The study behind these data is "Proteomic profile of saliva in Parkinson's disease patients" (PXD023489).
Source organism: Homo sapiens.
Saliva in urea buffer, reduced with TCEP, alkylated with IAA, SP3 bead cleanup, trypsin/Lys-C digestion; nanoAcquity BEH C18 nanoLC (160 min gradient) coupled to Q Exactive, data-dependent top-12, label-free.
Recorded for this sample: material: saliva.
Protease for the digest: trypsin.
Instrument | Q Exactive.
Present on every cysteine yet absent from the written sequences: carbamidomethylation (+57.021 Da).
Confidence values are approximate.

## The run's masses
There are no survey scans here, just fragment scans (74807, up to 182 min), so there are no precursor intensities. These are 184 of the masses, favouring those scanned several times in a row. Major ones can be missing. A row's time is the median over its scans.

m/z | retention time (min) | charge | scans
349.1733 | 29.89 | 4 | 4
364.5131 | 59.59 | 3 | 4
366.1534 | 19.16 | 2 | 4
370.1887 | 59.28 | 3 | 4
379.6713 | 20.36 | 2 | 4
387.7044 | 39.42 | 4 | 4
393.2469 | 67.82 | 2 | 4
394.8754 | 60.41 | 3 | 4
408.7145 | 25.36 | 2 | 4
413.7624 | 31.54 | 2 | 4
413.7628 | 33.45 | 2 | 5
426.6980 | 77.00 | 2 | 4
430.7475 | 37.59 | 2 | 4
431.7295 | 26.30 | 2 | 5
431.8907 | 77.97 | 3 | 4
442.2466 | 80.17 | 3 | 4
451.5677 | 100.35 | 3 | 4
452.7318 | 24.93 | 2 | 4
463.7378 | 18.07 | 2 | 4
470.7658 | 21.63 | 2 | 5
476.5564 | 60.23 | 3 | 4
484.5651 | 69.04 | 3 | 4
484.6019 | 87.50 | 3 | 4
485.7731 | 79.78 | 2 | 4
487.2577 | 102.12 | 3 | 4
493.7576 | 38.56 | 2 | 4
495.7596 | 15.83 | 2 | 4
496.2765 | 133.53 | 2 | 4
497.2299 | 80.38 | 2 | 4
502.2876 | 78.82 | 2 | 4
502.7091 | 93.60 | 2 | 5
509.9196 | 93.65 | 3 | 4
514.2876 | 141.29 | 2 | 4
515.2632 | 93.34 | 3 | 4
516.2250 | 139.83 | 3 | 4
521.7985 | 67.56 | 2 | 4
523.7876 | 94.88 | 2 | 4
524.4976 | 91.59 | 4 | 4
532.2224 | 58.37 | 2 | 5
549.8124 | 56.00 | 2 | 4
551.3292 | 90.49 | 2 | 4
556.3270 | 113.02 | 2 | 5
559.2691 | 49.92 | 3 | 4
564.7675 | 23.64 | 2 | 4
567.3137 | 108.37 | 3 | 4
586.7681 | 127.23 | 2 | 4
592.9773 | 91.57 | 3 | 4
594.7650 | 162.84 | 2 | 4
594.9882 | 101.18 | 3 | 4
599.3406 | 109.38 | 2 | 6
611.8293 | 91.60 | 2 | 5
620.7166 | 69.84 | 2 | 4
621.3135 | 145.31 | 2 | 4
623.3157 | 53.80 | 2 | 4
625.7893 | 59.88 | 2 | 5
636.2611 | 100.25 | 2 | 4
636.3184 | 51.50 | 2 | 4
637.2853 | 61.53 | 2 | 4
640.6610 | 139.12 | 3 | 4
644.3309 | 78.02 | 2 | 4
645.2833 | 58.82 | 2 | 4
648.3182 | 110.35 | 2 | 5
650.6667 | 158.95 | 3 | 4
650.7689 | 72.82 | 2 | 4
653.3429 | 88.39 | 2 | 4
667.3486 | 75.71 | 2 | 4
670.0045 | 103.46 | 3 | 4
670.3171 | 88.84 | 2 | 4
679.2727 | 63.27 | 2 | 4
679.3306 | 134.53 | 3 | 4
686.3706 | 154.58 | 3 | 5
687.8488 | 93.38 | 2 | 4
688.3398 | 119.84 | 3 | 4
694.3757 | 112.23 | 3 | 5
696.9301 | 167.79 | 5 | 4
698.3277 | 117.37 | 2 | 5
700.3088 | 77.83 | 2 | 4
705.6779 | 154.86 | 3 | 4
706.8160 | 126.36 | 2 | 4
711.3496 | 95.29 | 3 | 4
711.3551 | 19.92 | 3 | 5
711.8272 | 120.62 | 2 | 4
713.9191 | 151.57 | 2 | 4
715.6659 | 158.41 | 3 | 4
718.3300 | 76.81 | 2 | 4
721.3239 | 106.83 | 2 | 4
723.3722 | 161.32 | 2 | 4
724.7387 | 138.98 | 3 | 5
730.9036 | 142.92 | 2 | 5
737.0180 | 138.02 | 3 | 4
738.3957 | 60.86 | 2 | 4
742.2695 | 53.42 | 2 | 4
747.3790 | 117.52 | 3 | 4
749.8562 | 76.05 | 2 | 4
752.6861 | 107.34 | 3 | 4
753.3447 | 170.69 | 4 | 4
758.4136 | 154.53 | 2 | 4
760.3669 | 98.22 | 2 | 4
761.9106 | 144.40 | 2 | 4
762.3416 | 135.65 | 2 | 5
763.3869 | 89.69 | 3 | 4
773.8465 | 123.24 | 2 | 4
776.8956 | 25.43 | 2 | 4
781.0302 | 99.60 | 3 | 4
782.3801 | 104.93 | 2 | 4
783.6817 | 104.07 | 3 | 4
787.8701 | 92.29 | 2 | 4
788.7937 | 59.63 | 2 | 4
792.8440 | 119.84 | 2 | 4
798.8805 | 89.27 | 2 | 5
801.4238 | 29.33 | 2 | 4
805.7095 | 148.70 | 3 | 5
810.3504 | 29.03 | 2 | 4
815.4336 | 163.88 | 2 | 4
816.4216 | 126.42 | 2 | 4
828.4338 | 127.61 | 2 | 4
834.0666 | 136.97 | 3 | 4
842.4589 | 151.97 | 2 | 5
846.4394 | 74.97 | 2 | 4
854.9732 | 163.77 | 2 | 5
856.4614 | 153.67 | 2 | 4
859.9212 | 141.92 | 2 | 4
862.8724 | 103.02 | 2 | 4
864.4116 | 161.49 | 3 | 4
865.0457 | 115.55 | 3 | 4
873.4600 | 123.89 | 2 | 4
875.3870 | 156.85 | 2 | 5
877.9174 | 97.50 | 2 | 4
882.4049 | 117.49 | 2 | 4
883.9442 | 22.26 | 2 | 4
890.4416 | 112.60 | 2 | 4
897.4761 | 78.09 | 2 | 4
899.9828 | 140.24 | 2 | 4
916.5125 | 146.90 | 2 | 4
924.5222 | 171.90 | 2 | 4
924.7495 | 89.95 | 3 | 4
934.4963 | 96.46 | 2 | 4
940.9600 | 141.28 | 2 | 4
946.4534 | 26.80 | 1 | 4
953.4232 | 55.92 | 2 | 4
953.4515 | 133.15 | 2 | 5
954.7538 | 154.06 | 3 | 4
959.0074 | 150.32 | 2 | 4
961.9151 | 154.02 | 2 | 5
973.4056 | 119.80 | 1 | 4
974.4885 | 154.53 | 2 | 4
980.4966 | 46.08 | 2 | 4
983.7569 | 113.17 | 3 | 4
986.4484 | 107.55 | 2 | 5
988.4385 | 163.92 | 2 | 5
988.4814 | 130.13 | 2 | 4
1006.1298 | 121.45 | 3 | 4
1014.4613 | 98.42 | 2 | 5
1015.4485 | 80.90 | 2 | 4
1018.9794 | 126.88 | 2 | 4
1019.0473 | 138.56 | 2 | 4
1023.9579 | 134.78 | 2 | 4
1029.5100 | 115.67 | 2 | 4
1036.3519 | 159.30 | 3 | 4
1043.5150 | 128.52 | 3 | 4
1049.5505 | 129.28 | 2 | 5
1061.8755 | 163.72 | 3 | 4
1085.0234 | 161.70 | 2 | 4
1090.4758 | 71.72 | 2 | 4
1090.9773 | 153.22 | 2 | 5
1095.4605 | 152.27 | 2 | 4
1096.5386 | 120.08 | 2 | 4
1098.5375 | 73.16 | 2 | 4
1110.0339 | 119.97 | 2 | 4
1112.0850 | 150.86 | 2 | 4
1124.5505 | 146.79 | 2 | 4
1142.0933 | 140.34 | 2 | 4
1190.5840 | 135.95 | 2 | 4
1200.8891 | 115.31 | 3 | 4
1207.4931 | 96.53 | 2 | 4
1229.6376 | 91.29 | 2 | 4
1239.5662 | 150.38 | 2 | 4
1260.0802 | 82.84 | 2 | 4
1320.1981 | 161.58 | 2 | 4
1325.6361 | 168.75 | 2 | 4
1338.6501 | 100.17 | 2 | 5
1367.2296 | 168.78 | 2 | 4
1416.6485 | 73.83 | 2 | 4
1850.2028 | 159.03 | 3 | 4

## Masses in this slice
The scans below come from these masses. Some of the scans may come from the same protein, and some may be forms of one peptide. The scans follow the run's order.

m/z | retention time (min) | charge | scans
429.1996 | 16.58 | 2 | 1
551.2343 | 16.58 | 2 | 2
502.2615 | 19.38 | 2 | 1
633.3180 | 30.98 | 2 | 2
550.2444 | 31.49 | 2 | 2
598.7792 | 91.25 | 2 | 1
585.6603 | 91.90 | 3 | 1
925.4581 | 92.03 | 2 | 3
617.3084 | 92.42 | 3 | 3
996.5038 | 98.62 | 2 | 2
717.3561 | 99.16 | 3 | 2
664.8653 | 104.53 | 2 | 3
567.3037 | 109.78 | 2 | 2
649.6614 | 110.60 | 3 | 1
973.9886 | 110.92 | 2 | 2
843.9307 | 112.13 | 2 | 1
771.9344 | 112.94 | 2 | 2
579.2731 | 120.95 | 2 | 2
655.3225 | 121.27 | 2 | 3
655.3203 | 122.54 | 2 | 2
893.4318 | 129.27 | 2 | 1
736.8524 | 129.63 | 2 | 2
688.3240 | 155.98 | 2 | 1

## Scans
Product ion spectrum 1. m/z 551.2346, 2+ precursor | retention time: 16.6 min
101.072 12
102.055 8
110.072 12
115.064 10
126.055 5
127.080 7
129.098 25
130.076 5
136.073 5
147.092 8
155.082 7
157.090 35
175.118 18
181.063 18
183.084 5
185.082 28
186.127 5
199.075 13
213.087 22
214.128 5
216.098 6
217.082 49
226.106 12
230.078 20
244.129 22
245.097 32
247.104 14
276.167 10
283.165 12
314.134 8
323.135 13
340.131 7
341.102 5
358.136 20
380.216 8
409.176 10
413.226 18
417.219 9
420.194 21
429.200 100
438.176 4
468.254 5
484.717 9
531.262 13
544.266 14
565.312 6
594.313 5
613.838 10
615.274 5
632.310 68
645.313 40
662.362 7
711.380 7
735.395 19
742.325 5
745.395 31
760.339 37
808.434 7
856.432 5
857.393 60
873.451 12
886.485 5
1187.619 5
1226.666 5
Peak identities: y1+ = 175.12 | y2+ = 276.17 | y3+ = 413.23 | y4+ = 544.27 | y5+ = 645.31 | y6+ = 760.34 | y7+ = 857.39 | y7++ = 429.20 | y6-H2O+ = 742.33 | y7-H2O++ = 420.19 | y8-H2O++ = 484.72 | a2+ = 217.08 | a3+ = 314.13 | imm(E) = 102.06 | imm(H) = 110.07
Sequences that fit:
* DEPDTMHTR (prob. 99%)
From: Desmocollin-2 (DSC2, Q02487) (or a close relative)

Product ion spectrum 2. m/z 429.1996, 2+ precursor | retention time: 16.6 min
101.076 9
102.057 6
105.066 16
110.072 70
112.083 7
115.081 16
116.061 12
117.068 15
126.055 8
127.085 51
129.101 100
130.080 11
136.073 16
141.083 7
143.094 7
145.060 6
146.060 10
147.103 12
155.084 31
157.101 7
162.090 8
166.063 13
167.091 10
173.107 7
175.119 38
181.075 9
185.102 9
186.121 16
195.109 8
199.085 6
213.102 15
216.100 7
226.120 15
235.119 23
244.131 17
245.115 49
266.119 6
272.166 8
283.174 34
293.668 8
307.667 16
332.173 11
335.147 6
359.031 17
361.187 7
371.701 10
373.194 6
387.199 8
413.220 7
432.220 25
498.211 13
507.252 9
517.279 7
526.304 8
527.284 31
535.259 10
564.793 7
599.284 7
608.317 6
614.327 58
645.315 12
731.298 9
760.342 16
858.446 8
Against scan 1, this peptide measures about 244.07 Da lighter. The peaks in common include that scan's y1+, y3+, y5+ and y6+.
Peak identities: y1+ = 175.12 | y3+ = 413.22 | y5+ = 645.32 | y6+ = 760.34 | imm(H) = 110.07
Sequences that fit:
* PDTMHTR (prob. 60%)
From: Desmocollin-2 (DSC2, Q02487) (or a close relative), if the peptide is right

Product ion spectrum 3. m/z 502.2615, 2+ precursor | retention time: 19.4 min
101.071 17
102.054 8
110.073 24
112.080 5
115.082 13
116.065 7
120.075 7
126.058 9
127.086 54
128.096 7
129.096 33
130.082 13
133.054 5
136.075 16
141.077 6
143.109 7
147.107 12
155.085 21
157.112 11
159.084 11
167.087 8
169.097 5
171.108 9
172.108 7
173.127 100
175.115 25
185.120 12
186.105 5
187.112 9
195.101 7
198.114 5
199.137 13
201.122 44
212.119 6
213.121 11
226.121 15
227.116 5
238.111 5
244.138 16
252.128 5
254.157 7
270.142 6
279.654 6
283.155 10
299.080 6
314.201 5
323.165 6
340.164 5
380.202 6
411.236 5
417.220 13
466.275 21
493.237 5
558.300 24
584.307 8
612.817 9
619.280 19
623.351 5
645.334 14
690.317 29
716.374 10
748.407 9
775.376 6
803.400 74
Peak identities: y4+ = 417.22 | y6+ = 619.28 | y7+ = 690.32 | y8+ = 803.40 | b2+ = 201.12 | a2+ = 173.13 | imm(Q) = 101.07
Sequences that fit:
* TVLASDQGGR (prob. 80%)
From: Desmocollin-2 (DSC2, Q02487), if the peptide is right

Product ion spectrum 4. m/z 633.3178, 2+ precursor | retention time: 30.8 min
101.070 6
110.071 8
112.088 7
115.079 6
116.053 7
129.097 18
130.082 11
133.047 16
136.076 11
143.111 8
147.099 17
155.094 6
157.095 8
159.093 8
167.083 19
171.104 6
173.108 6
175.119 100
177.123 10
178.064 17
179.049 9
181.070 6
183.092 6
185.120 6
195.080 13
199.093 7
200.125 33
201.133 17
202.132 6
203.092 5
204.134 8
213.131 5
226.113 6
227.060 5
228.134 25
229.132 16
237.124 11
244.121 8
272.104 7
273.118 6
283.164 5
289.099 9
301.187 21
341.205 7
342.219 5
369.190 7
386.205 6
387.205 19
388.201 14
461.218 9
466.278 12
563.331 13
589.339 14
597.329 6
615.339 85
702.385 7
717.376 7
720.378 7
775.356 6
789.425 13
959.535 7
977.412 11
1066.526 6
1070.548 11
Peak identities: y1+ = 175.12 | y4+ = 466.28 | y5+ = 563.33 | y7+ = 789.43 | y9+ = 1066.53 | imm(Q) = 101.07 | imm(R-NH3) = 112.09 | imm(Y) = 136.08
Sequences that fit:
* AQYNPEPPPPR (prob. 99%)
From: Calpain small subunit 1 (CAPNS1, P04632)

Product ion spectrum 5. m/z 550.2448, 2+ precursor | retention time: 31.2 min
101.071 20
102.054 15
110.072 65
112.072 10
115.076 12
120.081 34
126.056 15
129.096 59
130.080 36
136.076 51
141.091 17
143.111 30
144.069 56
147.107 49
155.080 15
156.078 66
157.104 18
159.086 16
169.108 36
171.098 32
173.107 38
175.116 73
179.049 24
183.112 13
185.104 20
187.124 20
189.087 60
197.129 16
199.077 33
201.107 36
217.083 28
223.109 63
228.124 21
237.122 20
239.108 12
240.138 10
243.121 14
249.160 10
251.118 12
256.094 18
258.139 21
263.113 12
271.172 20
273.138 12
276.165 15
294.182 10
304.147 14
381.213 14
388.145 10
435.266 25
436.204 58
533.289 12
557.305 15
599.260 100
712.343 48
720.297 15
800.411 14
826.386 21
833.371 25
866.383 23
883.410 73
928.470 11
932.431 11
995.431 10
Peak identities: y1+ = 175.12 | y2+ = 276.17 | y4+ = 599.26 | y5+ = 712.34 | y6+ = 826.39 | y7+ = 883.41 | b2+ = 217.08 | b4+ = 388.15 | y7-NH3+ = 866.38 | b3-H2O+ = 256.09 | a2+ = 189.09 | imm(Y) = 136.08
Sequences that fit:
* DTGNLYCTR (prob. 99%)
From: Desmocollin-2 (DSC2, Q02487)

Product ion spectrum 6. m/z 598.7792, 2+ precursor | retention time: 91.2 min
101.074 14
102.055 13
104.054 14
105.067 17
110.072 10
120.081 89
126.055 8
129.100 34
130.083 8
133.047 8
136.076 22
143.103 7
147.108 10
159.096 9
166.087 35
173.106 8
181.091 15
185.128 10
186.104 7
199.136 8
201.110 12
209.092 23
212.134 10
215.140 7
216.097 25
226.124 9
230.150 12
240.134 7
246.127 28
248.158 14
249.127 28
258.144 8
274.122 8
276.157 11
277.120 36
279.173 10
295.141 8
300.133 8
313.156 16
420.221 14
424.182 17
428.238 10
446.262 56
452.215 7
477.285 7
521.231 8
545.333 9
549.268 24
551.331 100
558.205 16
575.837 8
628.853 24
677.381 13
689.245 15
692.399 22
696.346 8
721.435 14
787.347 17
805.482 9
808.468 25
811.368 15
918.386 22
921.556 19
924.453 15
Peak identities: y1+ = 166.09 | y2+ = 279.17 | b2+ = 230.15 | b7+ = 787.35 | b8+ = 918.39 | imm(E) = 102.06 | imm(M) = 104.05 | imm(F) = 120.08
Sequences that fit:
* TKPSDEEMLF (prob. 65%)
From: Acyl-CoA-binding protein (DBI, P07108), if the peptide is right

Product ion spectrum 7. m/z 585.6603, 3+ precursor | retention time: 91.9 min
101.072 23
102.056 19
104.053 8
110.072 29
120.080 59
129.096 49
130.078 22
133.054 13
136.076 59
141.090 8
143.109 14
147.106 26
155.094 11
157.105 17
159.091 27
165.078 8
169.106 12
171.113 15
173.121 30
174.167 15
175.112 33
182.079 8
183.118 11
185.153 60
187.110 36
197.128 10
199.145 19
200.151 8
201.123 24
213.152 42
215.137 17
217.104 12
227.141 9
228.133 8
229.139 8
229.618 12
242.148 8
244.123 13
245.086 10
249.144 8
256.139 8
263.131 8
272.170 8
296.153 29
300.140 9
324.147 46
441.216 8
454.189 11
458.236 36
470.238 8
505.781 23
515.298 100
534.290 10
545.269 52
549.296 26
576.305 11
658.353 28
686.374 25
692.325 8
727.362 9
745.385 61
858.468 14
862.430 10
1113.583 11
Peak identities: y4+ = 458.24 | y4++ = 229.62 | y5+ = 545.27 | y6+ = 658.35 | y7+ = 745.39 | y8+ = 858.47 | y11+ = 1113.58 | y4-NH3+ = 441.22 | imm(Q) = 101.07 | imm(E) = 102.06
Sequences that fit:
* IVLTQSPGTLSLSPGER (prob. 90%)
From: Immunoglobulin kappa variable 3-20 (IGKV3-20, P01619)

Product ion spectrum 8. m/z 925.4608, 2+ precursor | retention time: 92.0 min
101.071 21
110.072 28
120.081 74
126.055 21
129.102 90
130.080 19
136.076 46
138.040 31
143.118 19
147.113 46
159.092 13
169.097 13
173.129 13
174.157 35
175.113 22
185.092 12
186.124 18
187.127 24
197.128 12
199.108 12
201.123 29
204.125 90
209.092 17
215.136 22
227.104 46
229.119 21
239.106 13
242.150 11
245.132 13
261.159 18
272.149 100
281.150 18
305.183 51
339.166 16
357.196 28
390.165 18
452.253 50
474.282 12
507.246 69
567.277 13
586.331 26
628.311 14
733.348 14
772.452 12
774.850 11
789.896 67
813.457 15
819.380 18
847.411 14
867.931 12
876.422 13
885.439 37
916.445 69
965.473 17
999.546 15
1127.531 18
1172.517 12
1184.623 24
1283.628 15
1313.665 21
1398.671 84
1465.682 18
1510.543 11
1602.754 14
Peak identities: y1+ = 147.11 | y3+ = 305.18 | y4+ = 452.25 | y5+ = 567.28 | y9+ = 965.47 | y13+ = 1465.68 | y13++ = 733.35 | y14++ = 789.90 | y15++ = 847.41 | b8+ = 885.44 | b12+ = 1283.63 | b13+ = 1398.67 | y2-H2O+ = 186.12 | a2+ = 129.10 | precursor-H2O++ = 916.45 | imm(F) = 120.08
Sequences that fit:
* VGDINTERPGMLDFTGK (prob. 99%)
From: Acyl-CoA-binding protein (DBI, P07108)

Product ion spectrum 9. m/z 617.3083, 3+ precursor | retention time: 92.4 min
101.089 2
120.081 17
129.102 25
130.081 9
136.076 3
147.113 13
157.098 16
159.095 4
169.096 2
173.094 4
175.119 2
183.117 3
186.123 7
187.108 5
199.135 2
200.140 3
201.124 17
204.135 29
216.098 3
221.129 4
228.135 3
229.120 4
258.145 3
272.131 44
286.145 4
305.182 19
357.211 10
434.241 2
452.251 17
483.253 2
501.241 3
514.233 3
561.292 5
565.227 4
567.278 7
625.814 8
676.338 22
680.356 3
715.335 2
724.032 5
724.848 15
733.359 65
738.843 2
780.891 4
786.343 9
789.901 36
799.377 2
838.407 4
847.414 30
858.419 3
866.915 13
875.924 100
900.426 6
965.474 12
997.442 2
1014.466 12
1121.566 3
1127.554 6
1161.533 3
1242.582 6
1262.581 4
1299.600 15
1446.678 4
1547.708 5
The same neutral mass as scan 8, in a different charge state and at about the same time. The peaks in common include scan 8's y1+, y3+, y4+, y5+, y9+, y13++, y14++ and y15++.
Peak identities: y1+ = 147.11 | y2+ = 204.14 | y3+ = 305.18 | y4+ = 452.25 | y5+ = 567.28 | y6+ = 680.36 | y9+ = 965.47 | y10++ = 561.29 | y11++ = 625.81 | y12++ = 676.34 | y13++ = 733.36 | y14++ = 789.90 | y15++ = 847.41 | y16++ = 875.92 | b2+ = 157.10 | y2-H2O+ = 186.12 | y2-NH3+ = 187.11 | y4-H2O+ = 434.24 | y13-NH3++ = 724.85 | y14-H2O++ = 780.89 | y15-H2O++ = 838.41 | y16-H2O++ = 866.92 | a2+ = 129.10 | internal IN-CO = 200.14 | internal DI-CO = 201.12 | internal NT = 216.10 | internal IN = 228.14 | internal DI = 229.12 | internal NTER = 501.24 | internal PGMLD = 514.23 | imm(F) = 120.08
Sequences that fit:
* VGDINTERPGMLDFTGK (prob. 99%)
From: Acyl-CoA-binding protein (DBI, P07108)

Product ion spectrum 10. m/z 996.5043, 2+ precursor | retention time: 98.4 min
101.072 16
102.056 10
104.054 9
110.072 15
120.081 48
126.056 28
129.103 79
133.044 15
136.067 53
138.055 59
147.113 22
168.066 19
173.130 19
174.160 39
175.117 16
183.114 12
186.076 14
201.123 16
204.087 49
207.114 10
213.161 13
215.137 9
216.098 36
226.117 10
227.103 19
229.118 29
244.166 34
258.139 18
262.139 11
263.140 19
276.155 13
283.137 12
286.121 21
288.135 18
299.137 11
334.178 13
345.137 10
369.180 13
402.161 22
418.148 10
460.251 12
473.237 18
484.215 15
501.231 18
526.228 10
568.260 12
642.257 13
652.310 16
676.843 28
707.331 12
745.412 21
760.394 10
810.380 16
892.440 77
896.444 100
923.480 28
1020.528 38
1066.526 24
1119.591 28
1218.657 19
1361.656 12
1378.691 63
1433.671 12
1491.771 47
Peak identities: y1+ = 147.11 | y2+ = 276.16 | y4+ = 568.26 | y7+ = 892.44 | y8+ = 1020.53 | y9+ = 1119.59 | y10+ = 1218.66 | y11+ = 1378.69 | y12+ = 1491.77 | b2+ = 216.10 | b3+ = 345.14 | b4+ = 402.16 | b5+ = 501.23 | y1-H2O+ = 129.10 | y11-NH3+ = 1361.66 | a5+ = 473.24 | imm(E) = 102.06 | imm(C(cam)) = 133.04
Sequences that fit:
* TNEGVLCVVKPLNYEEK (prob. 99%)
From: Desmocollin-2 (DSC2, Q02487)

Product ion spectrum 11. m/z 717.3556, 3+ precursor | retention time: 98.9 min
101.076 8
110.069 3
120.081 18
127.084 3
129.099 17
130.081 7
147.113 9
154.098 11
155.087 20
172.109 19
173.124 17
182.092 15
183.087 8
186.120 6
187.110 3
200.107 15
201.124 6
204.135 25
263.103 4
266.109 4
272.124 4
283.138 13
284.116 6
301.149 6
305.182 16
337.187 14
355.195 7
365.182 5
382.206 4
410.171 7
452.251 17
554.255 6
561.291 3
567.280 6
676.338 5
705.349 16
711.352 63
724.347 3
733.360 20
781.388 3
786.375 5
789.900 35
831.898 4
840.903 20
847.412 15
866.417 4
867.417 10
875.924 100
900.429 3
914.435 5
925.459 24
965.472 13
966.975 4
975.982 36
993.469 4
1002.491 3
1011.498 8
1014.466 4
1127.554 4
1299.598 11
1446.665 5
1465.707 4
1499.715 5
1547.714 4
Compared with scan 8, the neutral mass is about 300.14 Da heavier. Recurring here: that scan's y3+, y4+, y5+, y9+, y13+, y13++, y14++ and y15++.
Peak identities: y1+ = 147.11 | y2+ = 204.14 | y3+ = 305.18 | y4+ = 452.25 | y5+ = 567.28 | y9+ = 965.47 | y10++ = 561.29 | y12++ = 676.34 | y13+ = 1465.71 | y13++ = 733.36 | y14++ = 789.90 | y15++ = 847.41 | y16++ = 875.92 | y17++ = 925.46 | y18++ = 975.98 | y19++ = 1011.50 | b2+ = 200.11 | b3+ = 301.15 | y2-NH3+ = 187.11 | y13-H2O++ = 724.35 | y16-NH3++ = 867.42 | y18-H2O++ = 966.98 | b2-H2O+ = 182.09 | b3-H2O+ = 283.14 | b4-H2O+ = 382.21 | b6-H2O+ = 554.26 | b8-H2O+ = 781.39 | b16-H2O++ = 840.90 | b17-H2O++ = 914.44 | b19-H2O++ = 993.47 | a2+ = 172.11 | precursor-H2O+++ = 711.35 | internal TV = 201.12 | internal DF = 263.10 | internal VGD = 272.12 | imm(F) = 120.08
Sequences that fit:
* QATVGDINTERPGMLDFTGK (prob. 99%)
From: Acyl-CoA-binding protein (DBI, P07108)

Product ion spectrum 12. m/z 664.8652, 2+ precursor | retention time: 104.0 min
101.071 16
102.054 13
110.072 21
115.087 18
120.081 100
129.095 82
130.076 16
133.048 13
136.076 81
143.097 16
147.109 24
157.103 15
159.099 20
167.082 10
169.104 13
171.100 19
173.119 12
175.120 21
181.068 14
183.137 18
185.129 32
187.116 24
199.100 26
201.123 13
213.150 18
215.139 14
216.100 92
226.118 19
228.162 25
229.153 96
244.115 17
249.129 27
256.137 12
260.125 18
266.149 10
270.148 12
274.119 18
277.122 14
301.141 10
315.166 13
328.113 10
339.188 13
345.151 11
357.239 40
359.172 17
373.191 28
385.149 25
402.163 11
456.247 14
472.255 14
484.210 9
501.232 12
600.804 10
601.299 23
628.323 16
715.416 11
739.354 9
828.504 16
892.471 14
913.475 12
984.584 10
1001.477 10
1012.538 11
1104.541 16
Relative to scan 10, the neutral mass is about 663.28 Da lighter. The peaks in common include scan 10's b2+, b4+ and b5+. Shifted by that mass: scan 10's y11+ to 715.42 (y6+ here), y12+ to 828.50 (y7+ here).
Peak identities: y2+ = 229.15 | y6+ = 715.42 | y7+ = 828.50 | y9+ = 984.58 | b2+ = 216.10 | b4+ = 402.16 | b5+ = 501.23 | b3-NH3+ = 328.11 | b5-NH3+ = 484.21 | imm(E) = 102.05
Sequences that fit:
* TNEGVLCVVKPL (prob. 99%)
From: Desmocollin-2 (DSC2, Q02487) (or a close relative)

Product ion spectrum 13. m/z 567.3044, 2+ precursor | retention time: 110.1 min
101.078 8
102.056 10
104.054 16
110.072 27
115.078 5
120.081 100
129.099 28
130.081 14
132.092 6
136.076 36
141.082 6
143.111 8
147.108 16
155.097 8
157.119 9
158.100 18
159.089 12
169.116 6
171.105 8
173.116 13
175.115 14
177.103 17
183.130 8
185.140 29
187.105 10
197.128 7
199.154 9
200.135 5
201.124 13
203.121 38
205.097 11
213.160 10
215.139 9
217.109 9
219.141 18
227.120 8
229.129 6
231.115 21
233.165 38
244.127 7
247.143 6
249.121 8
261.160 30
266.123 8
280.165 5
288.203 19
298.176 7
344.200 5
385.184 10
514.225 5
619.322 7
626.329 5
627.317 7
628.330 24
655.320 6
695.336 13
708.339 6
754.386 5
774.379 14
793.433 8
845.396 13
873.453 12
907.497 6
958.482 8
Peak identities: y3+ = 385.18 | y4+ = 514.23 | y5+ = 627.32 | y6+ = 774.38 | y7+ = 873.45 | b2+ = 261.16 | y1-H2O+ = 102.06 | a2+ = 233.17 | imm(H) = 110.07 | imm(F) = 120.08
Sequences that fit:
* IFVFLEHQT (prob. 80%)
From: Desmocollin-2 (DSC2, Q02487), if the peptide is right

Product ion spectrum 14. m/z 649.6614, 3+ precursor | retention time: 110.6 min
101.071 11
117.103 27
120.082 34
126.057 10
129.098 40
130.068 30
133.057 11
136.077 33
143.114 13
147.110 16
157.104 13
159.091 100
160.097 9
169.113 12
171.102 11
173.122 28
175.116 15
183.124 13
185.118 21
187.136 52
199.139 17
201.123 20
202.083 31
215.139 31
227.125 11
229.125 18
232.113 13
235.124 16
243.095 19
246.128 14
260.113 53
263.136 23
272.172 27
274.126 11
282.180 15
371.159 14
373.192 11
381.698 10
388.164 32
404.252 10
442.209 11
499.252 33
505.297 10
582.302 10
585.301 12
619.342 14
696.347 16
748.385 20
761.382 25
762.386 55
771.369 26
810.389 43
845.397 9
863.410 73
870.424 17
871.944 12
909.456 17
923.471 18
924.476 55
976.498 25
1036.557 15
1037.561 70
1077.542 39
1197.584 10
Peak identities: y4+ = 404.25 | y5+ = 505.30 | y6+ = 619.34 | y7+ = 748.39 | y8+ = 863.41 | y9+ = 976.50 | y10+ = 1077.54 | b2+ = 215.14 | b7+ = 771.37 | y8-H2O+ = 845.40 | internal DPTG = 371.16 | internal PTGW = 442.21 | imm(W) = 159.09
Sequences that fit:
* LTDPTGWVTIDENTGSIK (prob. 99%)
From: Desmocollin-2 (DSC2, Q02487)

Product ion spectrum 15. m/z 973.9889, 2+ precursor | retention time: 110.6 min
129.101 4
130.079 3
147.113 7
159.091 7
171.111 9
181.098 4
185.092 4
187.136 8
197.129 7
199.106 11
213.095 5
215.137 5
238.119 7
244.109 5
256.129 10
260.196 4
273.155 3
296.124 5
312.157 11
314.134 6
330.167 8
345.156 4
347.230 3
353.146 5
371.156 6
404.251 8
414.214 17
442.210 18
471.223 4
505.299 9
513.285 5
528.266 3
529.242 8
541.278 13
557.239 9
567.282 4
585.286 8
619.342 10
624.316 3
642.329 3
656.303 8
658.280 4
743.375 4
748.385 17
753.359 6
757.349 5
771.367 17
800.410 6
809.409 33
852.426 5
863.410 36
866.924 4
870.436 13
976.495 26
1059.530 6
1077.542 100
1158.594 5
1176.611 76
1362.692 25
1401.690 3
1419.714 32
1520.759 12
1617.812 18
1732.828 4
Same neutral mass as scan 14, at another charge and at about the same time. Recurring here: scan 14's b7+, y4+, y5+, y6+, y7+, y8+, y9+ and y10+.
Peak identities: y1+ = 147.11 | y2+ = 260.20 | y3+ = 347.23 | y4+ = 404.25 | y5+ = 505.30 | y6+ = 619.34 | y7+ = 748.39 | y8+ = 863.41 | y9+ = 976.50 | y10+ = 1077.54 | y11+ = 1176.61 | y12+ = 1362.69 | y13+ = 1419.71 | y14+ = 1520.76 | y15+ = 1617.81 | y15++ = 809.41 | y16+ = 1732.83 | y16++ = 866.92 | b2+ = 215.14 | b3+ = 330.17 | b5+ = 528.27 | b6+ = 585.29 | b7+ = 771.37 | b8+ = 870.44 | y1-H2O+ = 129.10 | y10-H2O+ = 1059.53 | y11-H2O+ = 1158.59 | y13-H2O+ = 1401.69 | y15-H2O++ = 800.41 | b2-H2O+ = 197.13 | b3-H2O+ = 312.16 | b6-H2O+ = 567.28 | b7-H2O+ = 753.36 | b8-H2O+ = 852.43 | a7+ = 743.38 | internal PT-H2O = 181.10 | internal PT = 199.11 | internal PTG-H2O = 238.12 | internal GW = 244.11 | internal PTG = 256.13 | internal TDP-H2O = 296.12 | internal TDP = 314.13 | internal TGW = 345.16 | internal DPTG = 371.16 | internal PTGW = 442.21 | internal PTGWV = 541.28 | internal PTGWVT = 642.33 | imm(W) = 159.09
Sequences that fit:
* LTDPTGWVTIDENTGSIK (prob. 99%)
From: Desmocollin-2 (DSC2, Q02487)

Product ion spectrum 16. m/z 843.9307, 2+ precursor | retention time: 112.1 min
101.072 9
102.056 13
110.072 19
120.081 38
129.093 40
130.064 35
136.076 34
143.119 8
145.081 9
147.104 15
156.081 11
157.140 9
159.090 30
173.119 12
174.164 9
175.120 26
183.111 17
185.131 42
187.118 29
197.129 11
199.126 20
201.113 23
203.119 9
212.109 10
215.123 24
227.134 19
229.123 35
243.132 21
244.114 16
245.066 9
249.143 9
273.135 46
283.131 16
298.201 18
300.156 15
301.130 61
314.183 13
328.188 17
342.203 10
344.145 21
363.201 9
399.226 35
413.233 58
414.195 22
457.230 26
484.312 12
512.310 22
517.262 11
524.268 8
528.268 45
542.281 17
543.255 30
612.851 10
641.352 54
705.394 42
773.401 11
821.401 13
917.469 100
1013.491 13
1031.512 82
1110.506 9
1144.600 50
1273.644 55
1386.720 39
Peak identities: y1+ = 175.12 | y3+ = 363.20 | y7+ = 705.39 | y9+ = 917.47 | y10+ = 1031.51 | y11+ = 1144.60 | y12+ = 1273.64 | y13+ = 1386.72 | b2+ = 301.13 | b4+ = 543.26 | y10-H2O+ = 1013.49 | a2+ = 273.14 | imm(E) = 102.06 | imm(W) = 159.09
Sequences that fit:
* NWLEINPDTGAISTR (prob. 90%)
From: Cadherin-1 (CDH1, P12830)

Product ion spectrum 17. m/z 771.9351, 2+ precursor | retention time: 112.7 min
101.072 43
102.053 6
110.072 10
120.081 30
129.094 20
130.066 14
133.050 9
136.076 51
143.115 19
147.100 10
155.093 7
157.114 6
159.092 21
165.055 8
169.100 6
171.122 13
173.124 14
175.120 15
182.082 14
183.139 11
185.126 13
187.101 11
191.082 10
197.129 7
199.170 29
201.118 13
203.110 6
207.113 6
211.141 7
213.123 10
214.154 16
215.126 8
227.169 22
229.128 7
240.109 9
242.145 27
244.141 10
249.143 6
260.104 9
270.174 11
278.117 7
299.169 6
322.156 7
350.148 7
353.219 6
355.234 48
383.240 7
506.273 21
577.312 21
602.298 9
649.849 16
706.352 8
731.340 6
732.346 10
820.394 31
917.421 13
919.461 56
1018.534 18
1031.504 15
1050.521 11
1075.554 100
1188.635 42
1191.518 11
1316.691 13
Peak identities: y1+ = 175.12 | y4+ = 506.27 | y5+ = 577.31 | y6+ = 706.35 | y7+ = 820.39 | y8+ = 919.46 | y9+ = 1018.53 | y10+ = 1075.55 | y11+ = 1188.64 | y12+ = 1316.69 | b3+ = 355.23 | y2-H2O+ = 244.14 | y12-H2O++ = 649.85 | internal QIG = 299.17 | imm(Q) = 101.07 | imm(F) = 120.08
Sequences that fit:
* ILQIGVVNEAPFSR (prob. 99%)
From: Desmocollin-2 (DSC2, Q02487)

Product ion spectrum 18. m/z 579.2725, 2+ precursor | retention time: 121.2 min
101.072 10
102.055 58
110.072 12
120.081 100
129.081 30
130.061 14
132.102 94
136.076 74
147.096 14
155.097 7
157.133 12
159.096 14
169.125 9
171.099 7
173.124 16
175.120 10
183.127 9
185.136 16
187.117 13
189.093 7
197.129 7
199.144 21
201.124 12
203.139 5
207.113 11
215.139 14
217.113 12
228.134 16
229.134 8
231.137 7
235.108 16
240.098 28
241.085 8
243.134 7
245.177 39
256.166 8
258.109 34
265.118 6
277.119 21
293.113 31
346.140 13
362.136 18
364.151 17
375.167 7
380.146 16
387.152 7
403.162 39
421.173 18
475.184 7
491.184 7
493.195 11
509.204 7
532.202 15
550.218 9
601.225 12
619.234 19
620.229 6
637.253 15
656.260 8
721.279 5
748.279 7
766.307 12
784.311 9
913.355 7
Peak identities: y1+ = 132.10 | b2+ = 258.11 | b3+ = 421.17 | b4+ = 550.22 | b5+ = 637.25 | b6+ = 784.31 | b7+ = 913.36 | b2-H2O+ = 240.10 | b2-NH3+ = 241.09 | b3-H2O+ = 403.16 | b4-H2O+ = 532.20 | b5-H2O+ = 619.23 | b5-NH3+ = 620.23 | b6-H2O+ = 766.31 | a1+ = 102.06 | internal SF-CO = 207.11 | internal EI-CO = 215.14 | internal SF = 235.11 | internal EI = 243.13 | internal YE-CO = 265.12 | internal FE = 277.12 | internal YE = 293.11 | internal ESF-H2O = 346.14 | internal YES-H2O = 362.14 | internal ESF = 364.15 | internal YES = 380.15 | internal ESFE = 493.20 | imm(Q) = 101.07 | imm(F) = 120.08 | imm(Y) = 136.08
Sequences that fit:
* EQYESFEII (prob. 99%)
From: Desmocollin-2 (DSC2, Q02487)

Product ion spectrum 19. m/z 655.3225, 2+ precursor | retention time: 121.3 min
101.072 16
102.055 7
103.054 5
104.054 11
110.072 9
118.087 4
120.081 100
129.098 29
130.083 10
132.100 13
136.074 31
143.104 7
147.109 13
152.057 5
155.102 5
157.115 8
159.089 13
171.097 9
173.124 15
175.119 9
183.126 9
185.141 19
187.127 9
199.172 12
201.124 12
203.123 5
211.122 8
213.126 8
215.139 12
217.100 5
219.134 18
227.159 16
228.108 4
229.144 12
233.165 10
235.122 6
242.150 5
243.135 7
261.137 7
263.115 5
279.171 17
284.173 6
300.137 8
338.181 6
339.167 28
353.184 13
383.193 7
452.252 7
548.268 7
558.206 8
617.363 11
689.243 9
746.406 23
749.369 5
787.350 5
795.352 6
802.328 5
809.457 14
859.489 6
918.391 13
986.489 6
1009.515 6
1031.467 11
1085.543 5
Peak identities: y1+ = 132.10 | y2+ = 279.17 | b7+ = 787.35 | b8+ = 918.39 | b9+ = 1031.47 | b2-NH3+ = 213.13 | internal PSDEE = 558.21 | internal PSDEEM = 689.24 | imm(E) = 102.06 | imm(M) = 104.05 | imm(F) = 120.08
Sequences that fit:
* TKPSDEEMLFI (prob. 60%)
From: Acyl-CoA-binding protein (DBI, P07108), if the peptide is right

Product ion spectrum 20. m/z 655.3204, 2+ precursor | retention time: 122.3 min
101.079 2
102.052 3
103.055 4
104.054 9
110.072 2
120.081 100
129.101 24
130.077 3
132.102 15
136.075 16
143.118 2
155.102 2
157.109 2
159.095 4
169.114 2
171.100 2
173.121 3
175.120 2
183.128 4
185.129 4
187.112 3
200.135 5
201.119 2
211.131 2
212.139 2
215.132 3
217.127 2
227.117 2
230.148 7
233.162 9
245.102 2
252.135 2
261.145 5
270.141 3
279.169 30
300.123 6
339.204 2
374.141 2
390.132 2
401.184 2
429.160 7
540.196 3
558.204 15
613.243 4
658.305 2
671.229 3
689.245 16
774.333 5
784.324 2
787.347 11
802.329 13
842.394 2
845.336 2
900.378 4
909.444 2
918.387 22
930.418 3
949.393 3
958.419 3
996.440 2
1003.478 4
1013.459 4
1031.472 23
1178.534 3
Peak identities: y1+ = 132.10 | y2+ = 279.17 | b2+ = 230.15 | b6+ = 658.31 | b7+ = 787.35 | b8+ = 918.39 | b9+ = 1031.47 | b10+ = 1178.53 | b2-H2O+ = 212.14 | b8-H2O+ = 900.38 | b9-H2O+ = 1013.46 | a9+ = 1003.48 | internal EEM = 390.13 | internal PSDE = 429.16 | internal PSDEE = 558.20 | internal PSDEEM = 689.25 | imm(M) = 104.05 | imm(F) = 120.08
Sequences that fit:
* TKPSDEEMLFI (prob. 99%)
From: Acyl-CoA-binding protein (DBI, P07108)

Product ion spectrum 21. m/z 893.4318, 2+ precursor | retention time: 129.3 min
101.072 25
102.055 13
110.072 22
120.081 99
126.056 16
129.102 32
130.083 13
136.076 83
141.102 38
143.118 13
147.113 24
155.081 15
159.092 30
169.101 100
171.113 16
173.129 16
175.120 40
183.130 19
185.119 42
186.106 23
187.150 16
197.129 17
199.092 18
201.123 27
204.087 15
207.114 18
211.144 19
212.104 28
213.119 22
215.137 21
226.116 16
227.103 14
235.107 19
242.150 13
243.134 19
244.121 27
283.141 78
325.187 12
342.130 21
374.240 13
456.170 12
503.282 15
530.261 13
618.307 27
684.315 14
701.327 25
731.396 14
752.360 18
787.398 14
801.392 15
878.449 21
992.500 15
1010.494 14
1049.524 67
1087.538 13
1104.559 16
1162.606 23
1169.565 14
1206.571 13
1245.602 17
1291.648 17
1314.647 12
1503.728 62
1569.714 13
Peak identities: y1+ = 147.11 | y3+ = 374.24 | y4+ = 503.28 | y5+ = 618.31 | y6+ = 731.40 | y7+ = 878.45 | y8+ = 992.50 | y9+ = 1049.52 | y10+ = 1162.61 | y11+ = 1291.65 | y13+ = 1503.73 | y13++ = 752.36 | b3+ = 283.14 | y1-H2O+ = 129.10 | a2+ = 141.10 | internal PDE = 342.13 | internal NPDE = 456.17 | imm(E) = 102.06 | imm(F) = 120.08
Sequences that fit:
* PANPDEIGNFIDENLK (prob. 99%)
From: Cadherin-1 (CDH1, P12830)

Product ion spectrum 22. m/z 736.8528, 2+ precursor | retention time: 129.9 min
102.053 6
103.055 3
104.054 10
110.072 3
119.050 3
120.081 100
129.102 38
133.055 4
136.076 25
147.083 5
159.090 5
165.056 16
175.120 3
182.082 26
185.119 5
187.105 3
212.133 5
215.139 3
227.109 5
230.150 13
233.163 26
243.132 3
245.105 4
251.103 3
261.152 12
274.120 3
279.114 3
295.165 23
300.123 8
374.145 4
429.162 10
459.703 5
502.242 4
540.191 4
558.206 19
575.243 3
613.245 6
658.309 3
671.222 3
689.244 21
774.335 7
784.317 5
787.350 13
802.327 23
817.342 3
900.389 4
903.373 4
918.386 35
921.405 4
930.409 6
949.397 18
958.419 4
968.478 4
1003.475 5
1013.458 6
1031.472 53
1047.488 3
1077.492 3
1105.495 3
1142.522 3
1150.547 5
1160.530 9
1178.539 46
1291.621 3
Compared with scan 20, the neutral mass is about 163.06 Da heavier. Shared peaks include scan 20's b2+, b6+, b7+, b8+, b9+ and b10+. Moved by the same mass: that scan's y1+ to 295.17 (y2+ here).
Peak identities: y1+ = 182.08 | y2+ = 295.17 | b2+ = 230.15 | b6+ = 658.31 | b7+ = 787.35 | b8+ = 918.39 | b8++ = 459.70 | b9+ = 1031.47 | b10+ = 1178.54 | b11+ = 1291.62 | b8-H2O+ = 900.39 | b9-H2O+ = 1013.46 | b10-H2O+ = 1160.53 | a9+ = 1003.48 | a10+ = 1150.55 | internal PSDE = 429.16 | internal PSDEE = 558.21 | internal PSDEEM = 689.24 | imm(M) = 104.05 | imm(F) = 120.08 | imm(Y) = 136.08
Sequences that fit:
* TKPSDEEMLFIY (prob. 99%)
From: Acyl-CoA-binding protein (DBI, P07108)

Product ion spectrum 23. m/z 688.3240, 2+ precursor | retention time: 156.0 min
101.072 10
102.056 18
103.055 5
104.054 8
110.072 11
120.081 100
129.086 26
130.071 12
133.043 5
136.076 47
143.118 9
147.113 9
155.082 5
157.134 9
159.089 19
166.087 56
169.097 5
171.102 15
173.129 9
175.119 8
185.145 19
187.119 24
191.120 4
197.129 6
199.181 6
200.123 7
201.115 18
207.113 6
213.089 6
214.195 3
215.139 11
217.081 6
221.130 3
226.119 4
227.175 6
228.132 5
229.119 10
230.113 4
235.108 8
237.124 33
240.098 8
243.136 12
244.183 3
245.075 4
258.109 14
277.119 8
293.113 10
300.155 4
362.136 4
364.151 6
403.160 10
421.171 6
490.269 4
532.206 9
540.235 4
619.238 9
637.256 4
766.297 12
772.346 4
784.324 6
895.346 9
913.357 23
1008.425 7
Relative to scan 18, this peptide measures about 218.10 Da heavier. Recurring here: scan 18's b2+, b3+, b5+, b6+ and b7+.
Peak identities: y1+ = 166.09 | y2+ = 237.12 | b2+ = 258.11 | b3+ = 421.17 | b5+ = 637.26 | b6+ = 784.32 | b7+ = 913.36 | b2-H2O+ = 240.10 | b3-H2O+ = 403.16 | b4-H2O+ = 532.21 | b5-H2O+ = 619.24 | b6-H2O+ = 766.30 | b7-H2O+ = 895.35 | b8-H2O+ = 1008.43 | a1+ = 102.06 | a2+ = 230.11 | internal II-CO = 199.18 | internal SF-CO = 207.11 | internal EI-CO = 215.14 | internal ES = 217.08 | internal II = 227.18 | internal SF = 235.11 | internal EI = 243.14 | internal FE = 277.12 | internal YE = 293.11 | internal ESF = 364.15 | imm(Q) = 101.07 | imm(F) = 120.08 | imm(Y) = 136.08
Sequences that fit:
* EQYESFEIIAF (prob. 99%)
From: Desmocollin-2 (DSC2, Q02487)

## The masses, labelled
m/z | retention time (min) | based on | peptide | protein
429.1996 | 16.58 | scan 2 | PDTMHTR (uncertain) | DSC2 (or a close relative), if the peptide is right
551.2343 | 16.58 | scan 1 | DEPDTMHTR | DSC2 (or a close relative)
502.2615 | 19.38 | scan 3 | TVLASDQGGR (uncertain) | DSC2, if the peptide is right
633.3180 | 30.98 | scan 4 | AQYNPEPPPPR | CAPNS1
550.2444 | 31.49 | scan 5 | DTGNLYCTR | DSC2
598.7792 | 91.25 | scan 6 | TKPSDEEMLF (uncertain) | DBI, if the peptide is right
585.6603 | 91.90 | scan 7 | IVLTQSPGTLSLSPGER | IGKV3-20
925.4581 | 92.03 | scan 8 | VGDINTERPGMLDFTGK | DBI
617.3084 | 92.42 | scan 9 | VGDINTERPGMLDFTGK | DBI
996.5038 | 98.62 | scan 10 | TNEGVLCVVKPLNYEEK | DSC2
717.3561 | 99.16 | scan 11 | QATVGDINTERPGMLDFTGK | DBI
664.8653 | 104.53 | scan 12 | TNEGVLCVVKPL | DSC2 (or a close relative)
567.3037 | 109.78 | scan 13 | IFVFLEHQT (uncertain) | DSC2, if the peptide is right
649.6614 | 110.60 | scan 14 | LTDPTGWVTIDENTGSIK | DSC2
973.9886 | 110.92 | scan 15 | LTDPTGWVTIDENTGSIK | DSC2
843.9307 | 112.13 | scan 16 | NWLEINPDTGAISTR | CDH1
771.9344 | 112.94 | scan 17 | ILQIGVVNEAPFSR | DSC2
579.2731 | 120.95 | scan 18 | EQYESFEII | DSC2
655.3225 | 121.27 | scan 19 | TKPSDEEMLFI (uncertain) | DBI, if the peptide is right
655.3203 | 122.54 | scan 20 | TKPSDEEMLFI | DBI
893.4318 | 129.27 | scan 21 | PANPDEIGNFIDENLK | CDH1
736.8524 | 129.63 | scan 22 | TKPSDEEMLFIY | DBI
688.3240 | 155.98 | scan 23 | EQYESFEIIAF | DSC2

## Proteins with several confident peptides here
- Scans 1, 5, 10, 12, 14, 15, 17, 18 and 23: 8 peptides of Desmocollin-2 (DSC2, Q02487). These scans cover residues 191-199, 204-214, 271-279, 412-428, 432-445 and 511-528 of its 901 residues. 2 of the peptides could also come from a close relative. Scans 2, 3 and 13 may belong here too.
- Scans 8, 9, 11, 20 and 22: 4 peptides of Acyl-CoA-binding protein (DBI, P07108). These scans cover residues 18-29 and 34-53 of its 87 residues. Scans 6 and 19 may belong here too.
- Scans 16 and 21: 2 peptides of Cadherin-1 (CDH1, P12830). These scans cover residues 531-545 and 801-816 of its 882 residues.